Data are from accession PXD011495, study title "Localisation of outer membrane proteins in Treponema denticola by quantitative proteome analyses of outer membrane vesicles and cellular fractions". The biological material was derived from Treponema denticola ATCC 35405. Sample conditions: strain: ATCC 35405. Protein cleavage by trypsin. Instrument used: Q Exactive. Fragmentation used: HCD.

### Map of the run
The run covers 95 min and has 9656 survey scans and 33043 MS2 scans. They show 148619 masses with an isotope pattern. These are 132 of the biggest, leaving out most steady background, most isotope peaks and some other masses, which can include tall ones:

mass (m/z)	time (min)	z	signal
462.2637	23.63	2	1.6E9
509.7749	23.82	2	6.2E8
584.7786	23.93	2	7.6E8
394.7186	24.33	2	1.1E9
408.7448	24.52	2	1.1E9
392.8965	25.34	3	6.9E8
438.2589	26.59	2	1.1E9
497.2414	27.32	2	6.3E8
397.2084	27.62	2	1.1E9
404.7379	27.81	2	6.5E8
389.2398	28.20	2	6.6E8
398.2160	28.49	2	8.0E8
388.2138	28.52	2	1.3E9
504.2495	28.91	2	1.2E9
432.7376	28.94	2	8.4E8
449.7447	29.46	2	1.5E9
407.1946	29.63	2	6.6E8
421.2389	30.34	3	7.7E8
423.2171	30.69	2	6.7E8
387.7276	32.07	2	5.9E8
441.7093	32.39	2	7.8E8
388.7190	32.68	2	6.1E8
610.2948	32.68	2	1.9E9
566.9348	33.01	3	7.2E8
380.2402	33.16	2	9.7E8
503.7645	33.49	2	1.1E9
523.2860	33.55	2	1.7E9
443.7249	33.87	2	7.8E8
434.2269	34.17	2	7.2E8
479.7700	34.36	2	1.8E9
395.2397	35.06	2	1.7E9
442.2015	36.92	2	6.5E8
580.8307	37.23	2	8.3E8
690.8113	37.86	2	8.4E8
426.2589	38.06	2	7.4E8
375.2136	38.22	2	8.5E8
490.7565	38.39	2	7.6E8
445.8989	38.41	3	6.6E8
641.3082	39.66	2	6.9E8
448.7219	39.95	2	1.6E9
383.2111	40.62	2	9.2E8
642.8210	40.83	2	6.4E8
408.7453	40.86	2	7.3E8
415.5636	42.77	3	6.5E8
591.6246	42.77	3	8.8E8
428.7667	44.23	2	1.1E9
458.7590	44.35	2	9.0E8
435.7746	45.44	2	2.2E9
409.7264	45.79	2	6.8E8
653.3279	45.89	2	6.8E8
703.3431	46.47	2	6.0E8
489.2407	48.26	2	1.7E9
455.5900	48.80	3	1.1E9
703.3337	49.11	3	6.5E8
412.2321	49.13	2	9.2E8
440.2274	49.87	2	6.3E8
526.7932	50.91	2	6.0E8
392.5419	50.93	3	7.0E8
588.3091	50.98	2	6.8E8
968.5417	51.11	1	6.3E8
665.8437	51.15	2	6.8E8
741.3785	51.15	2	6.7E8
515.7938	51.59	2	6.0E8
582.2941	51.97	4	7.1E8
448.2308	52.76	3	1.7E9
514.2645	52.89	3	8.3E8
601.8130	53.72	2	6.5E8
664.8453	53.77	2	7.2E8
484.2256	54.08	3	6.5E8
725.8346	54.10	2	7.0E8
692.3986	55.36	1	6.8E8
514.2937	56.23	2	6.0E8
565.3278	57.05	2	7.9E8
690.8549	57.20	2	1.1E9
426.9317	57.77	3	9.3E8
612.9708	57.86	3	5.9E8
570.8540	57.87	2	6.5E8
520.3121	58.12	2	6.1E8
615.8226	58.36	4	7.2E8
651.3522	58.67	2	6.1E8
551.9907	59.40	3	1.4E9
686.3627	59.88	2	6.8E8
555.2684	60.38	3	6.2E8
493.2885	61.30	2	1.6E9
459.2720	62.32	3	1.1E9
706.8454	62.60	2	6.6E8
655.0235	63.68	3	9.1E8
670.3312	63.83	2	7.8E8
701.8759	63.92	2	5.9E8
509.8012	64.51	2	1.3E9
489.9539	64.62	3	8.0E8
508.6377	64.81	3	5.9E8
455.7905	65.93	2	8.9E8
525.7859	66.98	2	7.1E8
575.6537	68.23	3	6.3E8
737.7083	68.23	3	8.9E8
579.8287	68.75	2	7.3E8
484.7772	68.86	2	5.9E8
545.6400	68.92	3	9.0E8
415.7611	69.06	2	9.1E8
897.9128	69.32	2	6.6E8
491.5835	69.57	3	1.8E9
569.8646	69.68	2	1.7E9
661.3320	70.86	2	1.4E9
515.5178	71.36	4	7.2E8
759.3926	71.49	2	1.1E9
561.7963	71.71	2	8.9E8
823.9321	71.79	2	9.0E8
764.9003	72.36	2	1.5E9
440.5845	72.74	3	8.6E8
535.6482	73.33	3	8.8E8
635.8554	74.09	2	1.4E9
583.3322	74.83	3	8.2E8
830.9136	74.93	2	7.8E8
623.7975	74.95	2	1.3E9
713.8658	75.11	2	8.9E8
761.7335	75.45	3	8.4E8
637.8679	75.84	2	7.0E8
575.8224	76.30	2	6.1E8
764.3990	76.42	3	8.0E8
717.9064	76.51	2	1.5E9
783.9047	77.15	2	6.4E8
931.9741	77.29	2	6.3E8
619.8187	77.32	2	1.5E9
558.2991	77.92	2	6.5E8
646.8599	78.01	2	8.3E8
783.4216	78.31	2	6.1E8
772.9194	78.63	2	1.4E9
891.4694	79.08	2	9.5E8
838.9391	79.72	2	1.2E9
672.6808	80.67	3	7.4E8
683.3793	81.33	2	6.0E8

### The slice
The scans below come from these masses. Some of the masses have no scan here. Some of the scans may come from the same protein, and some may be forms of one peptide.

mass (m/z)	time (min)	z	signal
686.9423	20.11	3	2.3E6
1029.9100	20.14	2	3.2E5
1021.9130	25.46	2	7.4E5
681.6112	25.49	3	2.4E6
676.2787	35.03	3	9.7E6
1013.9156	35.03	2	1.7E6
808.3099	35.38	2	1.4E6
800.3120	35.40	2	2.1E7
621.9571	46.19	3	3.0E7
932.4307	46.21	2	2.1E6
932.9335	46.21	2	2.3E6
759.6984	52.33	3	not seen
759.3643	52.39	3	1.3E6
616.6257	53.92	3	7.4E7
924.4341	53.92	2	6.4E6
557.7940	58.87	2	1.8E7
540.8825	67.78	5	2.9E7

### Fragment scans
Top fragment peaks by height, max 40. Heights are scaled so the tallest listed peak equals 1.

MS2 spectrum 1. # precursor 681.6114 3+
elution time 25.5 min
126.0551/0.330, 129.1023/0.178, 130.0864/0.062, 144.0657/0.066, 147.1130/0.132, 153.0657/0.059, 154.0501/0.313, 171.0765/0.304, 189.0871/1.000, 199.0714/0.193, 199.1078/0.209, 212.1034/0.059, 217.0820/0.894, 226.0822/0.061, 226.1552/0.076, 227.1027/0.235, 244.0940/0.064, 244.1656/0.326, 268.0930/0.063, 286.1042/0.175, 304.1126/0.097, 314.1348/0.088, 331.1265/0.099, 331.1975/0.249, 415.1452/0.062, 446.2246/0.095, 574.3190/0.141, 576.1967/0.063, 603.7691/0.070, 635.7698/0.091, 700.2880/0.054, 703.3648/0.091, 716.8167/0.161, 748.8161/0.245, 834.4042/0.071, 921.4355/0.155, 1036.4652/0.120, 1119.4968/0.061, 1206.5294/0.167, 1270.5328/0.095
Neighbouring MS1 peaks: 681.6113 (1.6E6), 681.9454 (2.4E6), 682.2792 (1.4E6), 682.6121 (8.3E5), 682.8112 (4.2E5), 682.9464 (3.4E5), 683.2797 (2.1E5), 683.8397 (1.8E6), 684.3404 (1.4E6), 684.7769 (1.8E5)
First choice: SESENPESM(ox)DSMEKDSPK
Confidence in the match: 99%
Source protein: Lipoprotein (TDE_2390, Q73JM7)
Peak annotations:
- y1-H2O, 129.1023
- y1-NH3, 130.0864
- y1, 147.1130
- a2, 189.0871
- b2-H2O, 199.0714
- internal-PE-CO, 199.1078
- internal-NP, 212.1034
- b2, 217.0820
- internal-EN-H2O, 226.0822
- y2-H2O, 226.1552
- internal-PE, 227.1027
- internal-EN, 244.0940
- y2, 244.1656
- b3-H2O, 286.1042
- b3, 304.1126
- internal-PES, 314.1348
- internal-SEN, 331.1265
- y3, 331.1975
- b4-H2O, 415.1452
- y4, 446.2246
- y5, 574.3190
- internal-PESM(ox)D, 576.1967
- y11-CH4SO++, 603.7691
- y11++, 635.7698
- y12++, 700.2880
- y6, 703.3648
- y13-CH4SO++, 716.8167
- y13++, 748.8161
- y7, 834.4042
- y8, 921.4355
- y9, 1036.4652
- y10-CH4SO, 1119.4968
- y11-CH4SO, 1206.5294
- y11, 1270.5328

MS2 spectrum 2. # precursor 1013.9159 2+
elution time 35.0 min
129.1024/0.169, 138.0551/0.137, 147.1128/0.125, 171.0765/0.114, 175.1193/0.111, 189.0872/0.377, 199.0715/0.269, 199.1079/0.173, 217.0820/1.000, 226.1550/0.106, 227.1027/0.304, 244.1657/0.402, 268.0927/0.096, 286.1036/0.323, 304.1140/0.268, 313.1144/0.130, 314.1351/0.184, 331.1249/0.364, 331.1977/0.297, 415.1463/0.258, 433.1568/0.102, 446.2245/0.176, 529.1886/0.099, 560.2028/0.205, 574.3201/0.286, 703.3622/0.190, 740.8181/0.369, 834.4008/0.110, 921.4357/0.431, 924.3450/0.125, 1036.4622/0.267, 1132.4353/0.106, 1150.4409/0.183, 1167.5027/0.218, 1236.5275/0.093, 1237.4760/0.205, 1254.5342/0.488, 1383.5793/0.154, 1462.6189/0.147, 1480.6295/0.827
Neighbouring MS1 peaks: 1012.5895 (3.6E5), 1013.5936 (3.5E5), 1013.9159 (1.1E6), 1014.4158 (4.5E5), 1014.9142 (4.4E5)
Compared with scan 1, this peptide measures about 16.00 Da lighter. Recurring here: scan 1's y2, y3, y4, y5, y6, y7, y8 and y9. Shifted by that mass, divided by the ion's charge: that scan's y11 to 1254.5342, y13++ to 740.8181.
First choice: SESENPESMDSMEKDSPK
Confidence in the match: 99%
Source protein: Lipoprotein (TDE_2390, Q73JM7)
Peak annotations:
- y1-H2O, 129.1024
- y1, 147.1128
- a2, 189.0872
- b2-H2O, 199.0715
- internal-PE-CO, 199.1079
- b2, 217.0820
- y2-H2O, 226.1550
- internal-PE, 227.1027
- y2, 244.1657
- b3-H2O, 286.1036
- b3, 304.1140
- internal-SEN-H2O, 313.1144
- internal-PES, 314.1351
- internal-SEN, 331.1249
- y3, 331.1977
- b4-H2O, 415.1463
- b4, 433.1568
- y4, 446.2245
- b5-H2O, 529.1886
- internal-PESMD, 560.2028
- y5, 574.3201
- y6, 703.3622
- y13++, 740.8181
- y7, 834.4008
- y8, 921.4357
- y9, 1036.4622
- y10, 1167.5027
- y11-H2O, 1236.5275
- y11, 1254.5342
- y12, 1383.5793
- y13-H2O, 1462.6189
- y13, 1480.6295

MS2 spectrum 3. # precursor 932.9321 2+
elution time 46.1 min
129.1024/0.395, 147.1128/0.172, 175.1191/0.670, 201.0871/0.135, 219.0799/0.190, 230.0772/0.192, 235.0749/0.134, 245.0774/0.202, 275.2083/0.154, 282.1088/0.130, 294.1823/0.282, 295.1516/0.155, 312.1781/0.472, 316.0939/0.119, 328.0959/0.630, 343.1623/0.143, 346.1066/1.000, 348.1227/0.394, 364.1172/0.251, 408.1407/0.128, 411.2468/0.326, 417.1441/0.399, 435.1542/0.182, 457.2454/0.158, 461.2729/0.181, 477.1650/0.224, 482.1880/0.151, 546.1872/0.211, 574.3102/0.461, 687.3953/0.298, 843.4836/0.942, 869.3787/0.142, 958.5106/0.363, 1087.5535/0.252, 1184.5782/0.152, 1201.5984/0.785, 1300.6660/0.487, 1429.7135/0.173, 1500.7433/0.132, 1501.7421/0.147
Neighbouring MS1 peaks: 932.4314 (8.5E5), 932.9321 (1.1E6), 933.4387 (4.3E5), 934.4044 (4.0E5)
First choice: ESM(ox)AEVNEDGVIYVHR as its M+1 isotope
Confidence in the match: 99%
Source protein: Lipoprotein (TDE_2390, Q73JM7)
Peak annotations:
- y1, 175.1191
- internal-AE, 201.0871
- internal-M(ox)A, 219.0799
- internal-SM(ox), 235.0749
- internal-ED, 245.0774
- y2-NH3, 295.1516
- y2, 312.1781
- internal-EVN, 343.1623
- b3-H2O, 346.1066
- internal-M(ox)AE, 348.1227
- b3, 364.1172
- y3, 411.2468
- b4-H2O, 417.1441
- b4, 435.1542
- b5-H2O, 546.1872
- y4, 574.3102
- y5, 687.3953
- y7, 843.4836
- y8, 958.5106
- y9, 1087.5535
- y10-NH3, 1184.5782
- y10, 1201.5984
- y11, 1300.6660
- y12, 1429.7135
- y13, 1500.7433
- y13 M+1, 1501.7421

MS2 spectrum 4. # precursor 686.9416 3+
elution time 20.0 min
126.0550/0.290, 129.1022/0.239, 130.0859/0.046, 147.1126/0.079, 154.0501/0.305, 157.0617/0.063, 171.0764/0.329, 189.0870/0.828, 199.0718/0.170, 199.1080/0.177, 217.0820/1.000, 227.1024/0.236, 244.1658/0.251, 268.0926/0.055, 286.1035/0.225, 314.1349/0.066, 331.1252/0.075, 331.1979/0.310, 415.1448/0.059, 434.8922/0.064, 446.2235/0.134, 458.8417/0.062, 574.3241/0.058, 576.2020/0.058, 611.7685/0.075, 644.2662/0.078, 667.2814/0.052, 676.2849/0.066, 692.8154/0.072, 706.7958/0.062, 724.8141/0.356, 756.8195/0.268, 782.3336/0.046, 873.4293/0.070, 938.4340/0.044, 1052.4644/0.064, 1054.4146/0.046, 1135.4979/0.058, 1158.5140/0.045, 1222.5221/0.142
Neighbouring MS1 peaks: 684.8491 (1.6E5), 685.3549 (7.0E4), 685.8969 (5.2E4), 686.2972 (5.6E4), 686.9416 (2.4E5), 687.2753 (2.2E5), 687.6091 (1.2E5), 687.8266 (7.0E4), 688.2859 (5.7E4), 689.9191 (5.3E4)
Against scan 1, this peptide measures about 15.99 Da heavier. The peaks in common include that scan's b2, y1, y2, y3, y4 and y5. Moved by the same mass, divided by the ion's charge: scan 1's y9 to 1052.4644, y13++ to 756.8195.
First choice: SESENPESM(ox)DSM(ox)EKDSPK
Confidence in the match: 90%
Source protein: Lipoprotein (TDE_2390, Q73JM7)
Peak annotations:
- y1-H2O, 129.1022
- y1-NH3, 130.0859
- y1, 147.1126
- a2, 189.0870
- b2-H2O, 199.0718
- internal-PE-CO, 199.1080
- b2, 217.0820
- internal-PE, 227.1024
- y2, 244.1658
- b3-H2O, 286.1035
- internal-PES, 314.1349
- internal-SEN, 331.1252
- y3, 331.1979
- b4-H2O, 415.1448
- y4, 446.2235
- y5, 574.3241
- internal-PESM(ox)D, 576.2020
- y13-CH4SO++, 724.8141
- y13++, 756.8195
- y8-CH4SO, 873.4293
- y9, 1052.4644
- y10-CH4SO, 1135.4979
- y11-CH4SO, 1222.5221

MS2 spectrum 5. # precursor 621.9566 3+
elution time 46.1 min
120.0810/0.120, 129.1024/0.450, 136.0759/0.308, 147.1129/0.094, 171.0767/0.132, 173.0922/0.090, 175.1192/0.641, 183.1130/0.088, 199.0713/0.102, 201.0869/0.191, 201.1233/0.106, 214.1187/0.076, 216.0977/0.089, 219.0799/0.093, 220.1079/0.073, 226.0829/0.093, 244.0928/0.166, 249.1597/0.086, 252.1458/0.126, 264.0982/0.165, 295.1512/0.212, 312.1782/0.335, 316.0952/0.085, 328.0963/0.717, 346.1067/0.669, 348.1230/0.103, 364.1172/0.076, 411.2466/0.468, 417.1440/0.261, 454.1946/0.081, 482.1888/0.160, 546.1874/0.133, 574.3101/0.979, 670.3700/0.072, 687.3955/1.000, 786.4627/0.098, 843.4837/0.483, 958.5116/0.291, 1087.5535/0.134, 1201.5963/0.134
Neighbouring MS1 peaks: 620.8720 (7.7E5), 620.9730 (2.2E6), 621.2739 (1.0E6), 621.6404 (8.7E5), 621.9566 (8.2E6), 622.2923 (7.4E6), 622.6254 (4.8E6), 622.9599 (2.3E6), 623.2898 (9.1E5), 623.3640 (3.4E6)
First choice: ESM(ox)AEVNEDGVIYVHR
Confidence in the match: 99%
Source protein: Lipoprotein (TDE_2390, Q73JM7)
Peak annotations:
- Imm-Y, 136.0759
- internal-AE-CO, 173.0922
- y1, 175.1192
- b2-H2O, 199.0713
- internal-AE, 201.0869
- internal-VN, 214.1187
- internal-NE-CO, 216.0977
- internal-M(ox)A, 219.0799
- internal-NE-H2O, 226.0829
- internal-NE, 244.0928
- y2-NH3, 295.1512
- y2, 312.1782
- b3-H2O, 346.1067
- internal-M(ox)AE, 348.1230
- b3, 364.1172
- y3, 411.2466
- b4-H2O, 417.1440
- b5-H2O, 546.1874
- y4, 574.3101
- y5-NH3, 670.3700
- y5, 687.3955
- y6, 786.4627
- y7, 843.4837
- y8, 958.5116
- y9, 1087.5535
- y10, 1201.5963

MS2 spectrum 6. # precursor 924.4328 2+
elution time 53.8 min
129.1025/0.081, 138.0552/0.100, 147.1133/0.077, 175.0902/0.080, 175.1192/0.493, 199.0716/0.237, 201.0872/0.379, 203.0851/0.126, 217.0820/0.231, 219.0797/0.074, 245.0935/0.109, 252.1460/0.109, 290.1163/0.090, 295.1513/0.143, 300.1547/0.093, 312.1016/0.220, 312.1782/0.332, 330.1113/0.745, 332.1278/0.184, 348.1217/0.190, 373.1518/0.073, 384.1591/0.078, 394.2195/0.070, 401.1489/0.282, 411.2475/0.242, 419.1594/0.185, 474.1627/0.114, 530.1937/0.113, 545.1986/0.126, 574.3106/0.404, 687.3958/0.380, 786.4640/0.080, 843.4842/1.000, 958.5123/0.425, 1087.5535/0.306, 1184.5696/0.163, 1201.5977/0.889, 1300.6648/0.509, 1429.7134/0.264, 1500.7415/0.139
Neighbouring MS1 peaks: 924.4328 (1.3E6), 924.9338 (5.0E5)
Against scan 5, this peptide measures about 16.00 Da lighter. Shared peaks include scan 5's y3, y4, y5, y6, y7, y8, y9 and y10. Shifted by that mass: that scan's b3 to 348.1217.
First choice: ESMAEVNEDGVIYVHR
Confidence in the match: 99%
Source protein: Lipoprotein (TDE_2390, Q73JM7)
Peak annotations:
- internal-MA-CO, 175.0902
- y1, 175.1192
- b2-H2O, 199.0716
- internal-AE, 201.0872
- internal-MA, 203.0851
- b2, 217.0820
- internal-SM, 219.0797
- internal-SMA, 290.1163
- y2-NH3, 295.1513
- internal-AEV, 300.1547
- y2, 312.1782
- b3-H2O, 330.1113
- internal-MAE, 332.1278
- b3, 348.1217
- y3-NH3, 394.2195
- b4-H2O, 401.1489
- y3, 411.2475
- b4, 419.1594
- b5-H2O, 530.1937
- y4, 574.3106
- y5, 687.3958
- y6, 786.4640
- y7, 843.4842
- y8, 958.5123
- y9, 1087.5535
- y10-NH3, 1184.5696
- y10, 1201.5977
- y11, 1300.6648
- y12, 1429.7134
- y13, 1500.7415

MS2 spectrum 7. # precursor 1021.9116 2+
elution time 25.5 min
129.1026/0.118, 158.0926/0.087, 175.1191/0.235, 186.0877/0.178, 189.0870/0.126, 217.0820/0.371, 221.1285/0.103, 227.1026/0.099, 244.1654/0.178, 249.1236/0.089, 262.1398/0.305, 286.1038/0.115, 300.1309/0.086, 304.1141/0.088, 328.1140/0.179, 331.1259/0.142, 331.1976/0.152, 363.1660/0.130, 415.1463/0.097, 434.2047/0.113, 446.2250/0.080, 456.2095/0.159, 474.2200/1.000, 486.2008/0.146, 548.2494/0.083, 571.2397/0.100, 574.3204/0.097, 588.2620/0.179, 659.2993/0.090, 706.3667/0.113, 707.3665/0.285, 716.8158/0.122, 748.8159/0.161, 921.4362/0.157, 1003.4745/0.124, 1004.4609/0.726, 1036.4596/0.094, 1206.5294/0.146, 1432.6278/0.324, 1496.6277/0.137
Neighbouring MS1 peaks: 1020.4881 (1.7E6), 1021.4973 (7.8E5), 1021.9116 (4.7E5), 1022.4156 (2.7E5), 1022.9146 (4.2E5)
Same neutral mass as scan 1, at another charge and at about the same time. The peaks in common include scan 1's b3, y2, y3, y4, y5, y8, y9 and y13++.
First choice: SESENPESM(ox)DSMEKDSPK
Confidence in the match: 99%
Source protein: Lipoprotein (TDE_2390, Q73JM7)
Peak annotations:
- y1-H2O, 129.1026
- a2, 189.0870
- b2, 217.0820
- y2, 244.1654
- b3-H2O, 286.1038
- b3, 304.1141
- internal-SEN, 331.1259
- y3, 331.1976
- b4-H2O, 415.1463
- y4, 446.2250
- y5, 574.3204
- y13-CH4SO++, 716.8158
- y13++, 748.8159
- y8, 921.4362
- y9, 1036.4596
- y11-CH4SO, 1206.5294
- y13-CH4SO, 1432.6278
- y13, 1496.6277

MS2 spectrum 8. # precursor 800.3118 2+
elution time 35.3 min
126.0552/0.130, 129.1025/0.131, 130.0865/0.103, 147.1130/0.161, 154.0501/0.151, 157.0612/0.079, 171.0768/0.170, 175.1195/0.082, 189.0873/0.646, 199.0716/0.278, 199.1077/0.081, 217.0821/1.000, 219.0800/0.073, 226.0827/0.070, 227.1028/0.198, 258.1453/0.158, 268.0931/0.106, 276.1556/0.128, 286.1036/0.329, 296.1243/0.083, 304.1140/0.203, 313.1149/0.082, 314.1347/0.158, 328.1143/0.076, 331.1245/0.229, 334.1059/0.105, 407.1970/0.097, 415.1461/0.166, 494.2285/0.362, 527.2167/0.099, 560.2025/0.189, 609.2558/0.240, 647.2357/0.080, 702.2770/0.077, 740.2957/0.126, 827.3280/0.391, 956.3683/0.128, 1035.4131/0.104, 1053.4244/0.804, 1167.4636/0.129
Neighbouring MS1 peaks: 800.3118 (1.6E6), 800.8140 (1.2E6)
Relative to scan 2, this peptide measures about 427.21 Da lighter. Recurring here: scan 2's b2, b3 and y1. Shifted by that mass: scan 2's y6 to 276.1556 (y2 here), y7 to 407.1970 (y3 here), y8 to 494.2285 (y4 here), y9 to 609.2558 (y5 here), y10 to 740.2957 (y6 here).
First choice: SESENPESMDSMEK
Confidence in the match: 99%
Source protein: Lipoprotein (TDE_2390, Q73JM7)
Peak annotations:
- y1-H2O, 129.1025
- y1-NH3, 130.0865
- y1, 147.1130
- a2, 189.0873
- b2-H2O, 199.0716
- internal-PE-CO, 199.1077
- b2, 217.0821
- internal-SM, 219.0800
- internal-PE, 227.1028
- y2-H2O, 258.1453
- y2, 276.1556
- b3-H2O, 286.1036
- internal-PES-H2O, 296.1243
- b3, 304.1140
- internal-SEN-H2O, 313.1149
- internal-PES, 314.1347
- internal-SEN, 331.1245
- internal-SMD, 334.1059
- y3, 407.1970
- b4-H2O, 415.1461
- y4, 494.2285
- y9++, 527.2167
- internal-PESMD, 560.2025
- y5, 609.2558
- internal-PESMDS, 647.2357
- y6, 740.2957
- y7, 827.3280
- y8, 956.3683
- y9-H2O, 1035.4131
- y9, 1053.4244
- y10, 1167.4636

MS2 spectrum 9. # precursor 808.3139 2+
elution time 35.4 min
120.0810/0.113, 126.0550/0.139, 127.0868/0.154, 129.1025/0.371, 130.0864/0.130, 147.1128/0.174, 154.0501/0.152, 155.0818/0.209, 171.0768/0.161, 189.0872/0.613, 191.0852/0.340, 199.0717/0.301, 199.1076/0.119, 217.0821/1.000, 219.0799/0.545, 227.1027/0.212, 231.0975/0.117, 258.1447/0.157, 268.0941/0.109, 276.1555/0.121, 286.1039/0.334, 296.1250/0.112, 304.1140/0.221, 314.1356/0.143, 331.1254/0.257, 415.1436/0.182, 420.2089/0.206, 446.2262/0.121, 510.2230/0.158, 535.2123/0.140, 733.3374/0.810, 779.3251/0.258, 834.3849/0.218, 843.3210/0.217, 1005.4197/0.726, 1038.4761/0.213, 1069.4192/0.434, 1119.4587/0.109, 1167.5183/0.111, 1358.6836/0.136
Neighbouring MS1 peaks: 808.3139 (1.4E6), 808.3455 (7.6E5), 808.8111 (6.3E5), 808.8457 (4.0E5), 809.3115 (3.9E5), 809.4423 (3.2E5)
Compared with scan 8, this peptide measures about 16.00 Da heavier. Shared peaks include that scan's b2, b3, y1 and y2. Moved by the same mass, divided by the ion's charge: scan 8's y4 to 510.2230, y7 to 843.3210, y9 to 1069.4192, y9++ to 535.2123.
First choice: SESENPESMDSM(ox)EK
Confidence in the match: 80%
Close rivals: SESENPESM(ox)DSMEK, probability 10%
Source protein: Lipoprotein (TDE_2390, Q73JM7)
Peak annotations, taking the likeliest candidate:
- y1-H2O, 129.1025
- y1-NH3, 130.0864
- y1, 147.1128
- a2, 189.0872
- internal-SM-CO, 191.0852
- b2-H2O, 199.0717
- internal-PE-CO, 199.1076
- b2, 217.0821
- internal-SM, 219.0799
- internal-PE, 227.1027
- y2-H2O, 258.1447
- y2, 276.1555
- b3-H2O, 286.1039
- internal-PES-H2O, 296.1250
- b3, 304.1140
- internal-PES, 314.1356
- internal-SEN, 331.1254
- b4-H2O, 415.1436
- y4-CH4SO, 446.2262
- y4, 510.2230
- y9++, 535.2123
- y7-CH4SO, 779.3251
- y7, 843.3210
- y9-CH4SO, 1005.4197
- y9, 1069.4192
- y10-CH4SO, 1119.4587

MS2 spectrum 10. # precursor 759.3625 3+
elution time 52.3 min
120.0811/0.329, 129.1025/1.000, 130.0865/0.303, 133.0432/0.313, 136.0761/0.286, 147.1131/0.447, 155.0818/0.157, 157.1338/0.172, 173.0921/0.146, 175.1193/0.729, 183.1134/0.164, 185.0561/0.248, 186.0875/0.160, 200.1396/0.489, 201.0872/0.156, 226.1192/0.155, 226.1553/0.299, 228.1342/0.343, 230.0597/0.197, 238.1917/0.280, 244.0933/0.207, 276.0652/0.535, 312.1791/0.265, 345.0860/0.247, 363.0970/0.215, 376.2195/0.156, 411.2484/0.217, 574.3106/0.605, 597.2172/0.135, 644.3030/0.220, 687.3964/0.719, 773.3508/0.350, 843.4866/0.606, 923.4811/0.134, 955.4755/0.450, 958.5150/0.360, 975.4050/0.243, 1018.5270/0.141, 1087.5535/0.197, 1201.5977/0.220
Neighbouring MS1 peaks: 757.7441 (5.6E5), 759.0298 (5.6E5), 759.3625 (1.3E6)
First choice: DSPKESMAEVNEDGVIYVHR as its M+1 isotope
Confidence in the match: 99%
Source protein: Lipoprotein (TDE_2390, Q73JM7)
Peak annotations:
- Imm-Y, 136.0761
- y1, 175.1193
- b2-H2O, 185.0561
- y2, 312.1791
- y3, 411.2484
- y4, 574.3106
- y5, 687.3964
- y7, 843.4866
- y8, 958.5150
- b9, 975.4050
- y9, 1087.5535
- y10, 1201.5977

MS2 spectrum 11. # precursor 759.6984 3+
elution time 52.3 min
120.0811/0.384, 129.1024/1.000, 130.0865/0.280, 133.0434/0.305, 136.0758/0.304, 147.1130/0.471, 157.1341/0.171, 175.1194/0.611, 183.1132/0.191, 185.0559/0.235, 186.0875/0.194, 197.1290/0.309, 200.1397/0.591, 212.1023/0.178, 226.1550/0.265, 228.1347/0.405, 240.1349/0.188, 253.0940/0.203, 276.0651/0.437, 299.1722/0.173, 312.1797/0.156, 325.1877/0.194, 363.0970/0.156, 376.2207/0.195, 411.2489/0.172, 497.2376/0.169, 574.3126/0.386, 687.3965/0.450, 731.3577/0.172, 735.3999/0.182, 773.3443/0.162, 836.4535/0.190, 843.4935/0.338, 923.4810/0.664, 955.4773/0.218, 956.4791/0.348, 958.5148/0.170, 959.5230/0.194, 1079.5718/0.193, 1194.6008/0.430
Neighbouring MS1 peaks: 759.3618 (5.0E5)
First choice: DSPKESMAEVNEDGVIYVHR as its M+2 isotope
Confidence in the match: 90%
Source protein: Lipoprotein (TDE_2390, Q73JM7)
Peak annotations:
- Imm-Y, 136.0758
- y1, 175.1194
- b2-H2O, 185.0559
- y2, 312.1797
- y3, 411.2489
- y4, 574.3126
- y5, 687.3965
- y7, 843.4935
- y8, 958.5148
- y8 M+1, 959.5230

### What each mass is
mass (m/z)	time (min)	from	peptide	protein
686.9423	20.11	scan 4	SESENPESM(ox)DSM(ox)EKDSPK	Lipoprotein (Q73JM7)
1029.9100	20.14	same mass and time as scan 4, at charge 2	SESENPESM(ox)DSM(ox)EKDSPK	Lipoprotein (Q73JM7)
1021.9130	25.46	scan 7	SESENPESM(ox)DSMEKDSPK	Lipoprotein (Q73JM7)
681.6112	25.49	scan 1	SESENPESM(ox)DSMEKDSPK	Lipoprotein (Q73JM7)
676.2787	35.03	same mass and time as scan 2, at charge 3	SESENPESMDSMEKDSPK	Lipoprotein (Q73JM7)
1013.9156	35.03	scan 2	SESENPESMDSMEKDSPK	Lipoprotein (Q73JM7)
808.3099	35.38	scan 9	SESENPESMDSM(ox)EK (site uncertain)	Lipoprotein (Q73JM7)
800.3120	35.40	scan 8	SESENPESMDSMEK	Lipoprotein (Q73JM7)
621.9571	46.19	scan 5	ESM(ox)AEVNEDGVIYVHR	Lipoprotein (Q73JM7)
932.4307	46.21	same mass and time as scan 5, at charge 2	ESM(ox)AEVNEDGVIYVHR	Lipoprotein (Q73JM7)
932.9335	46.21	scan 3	ESM(ox)AEVNEDGVIYVHR as its M+1 isotope	Lipoprotein (Q73JM7)
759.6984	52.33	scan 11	DSPKESMAEVNEDGVIYVHR as its M+2 isotope	Lipoprotein (Q73JM7)
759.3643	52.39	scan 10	DSPKESMAEVNEDGVIYVHR as its M+1 isotope	Lipoprotein (Q73JM7)
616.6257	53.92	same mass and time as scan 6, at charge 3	ESMAEVNEDGVIYVHR	Lipoprotein (Q73JM7)
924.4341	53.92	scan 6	ESMAEVNEDGVIYVHR	Lipoprotein (Q73JM7)
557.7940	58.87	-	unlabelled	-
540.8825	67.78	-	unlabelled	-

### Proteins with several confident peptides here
- Scans 1, 2, 3, 4, 5, 6, 7, 8, 9, 10 and 11: 4 peptides of Lipoprotein (TDE_2390, Q73JM7). These scans cover residues 32-65 of its 347 residues.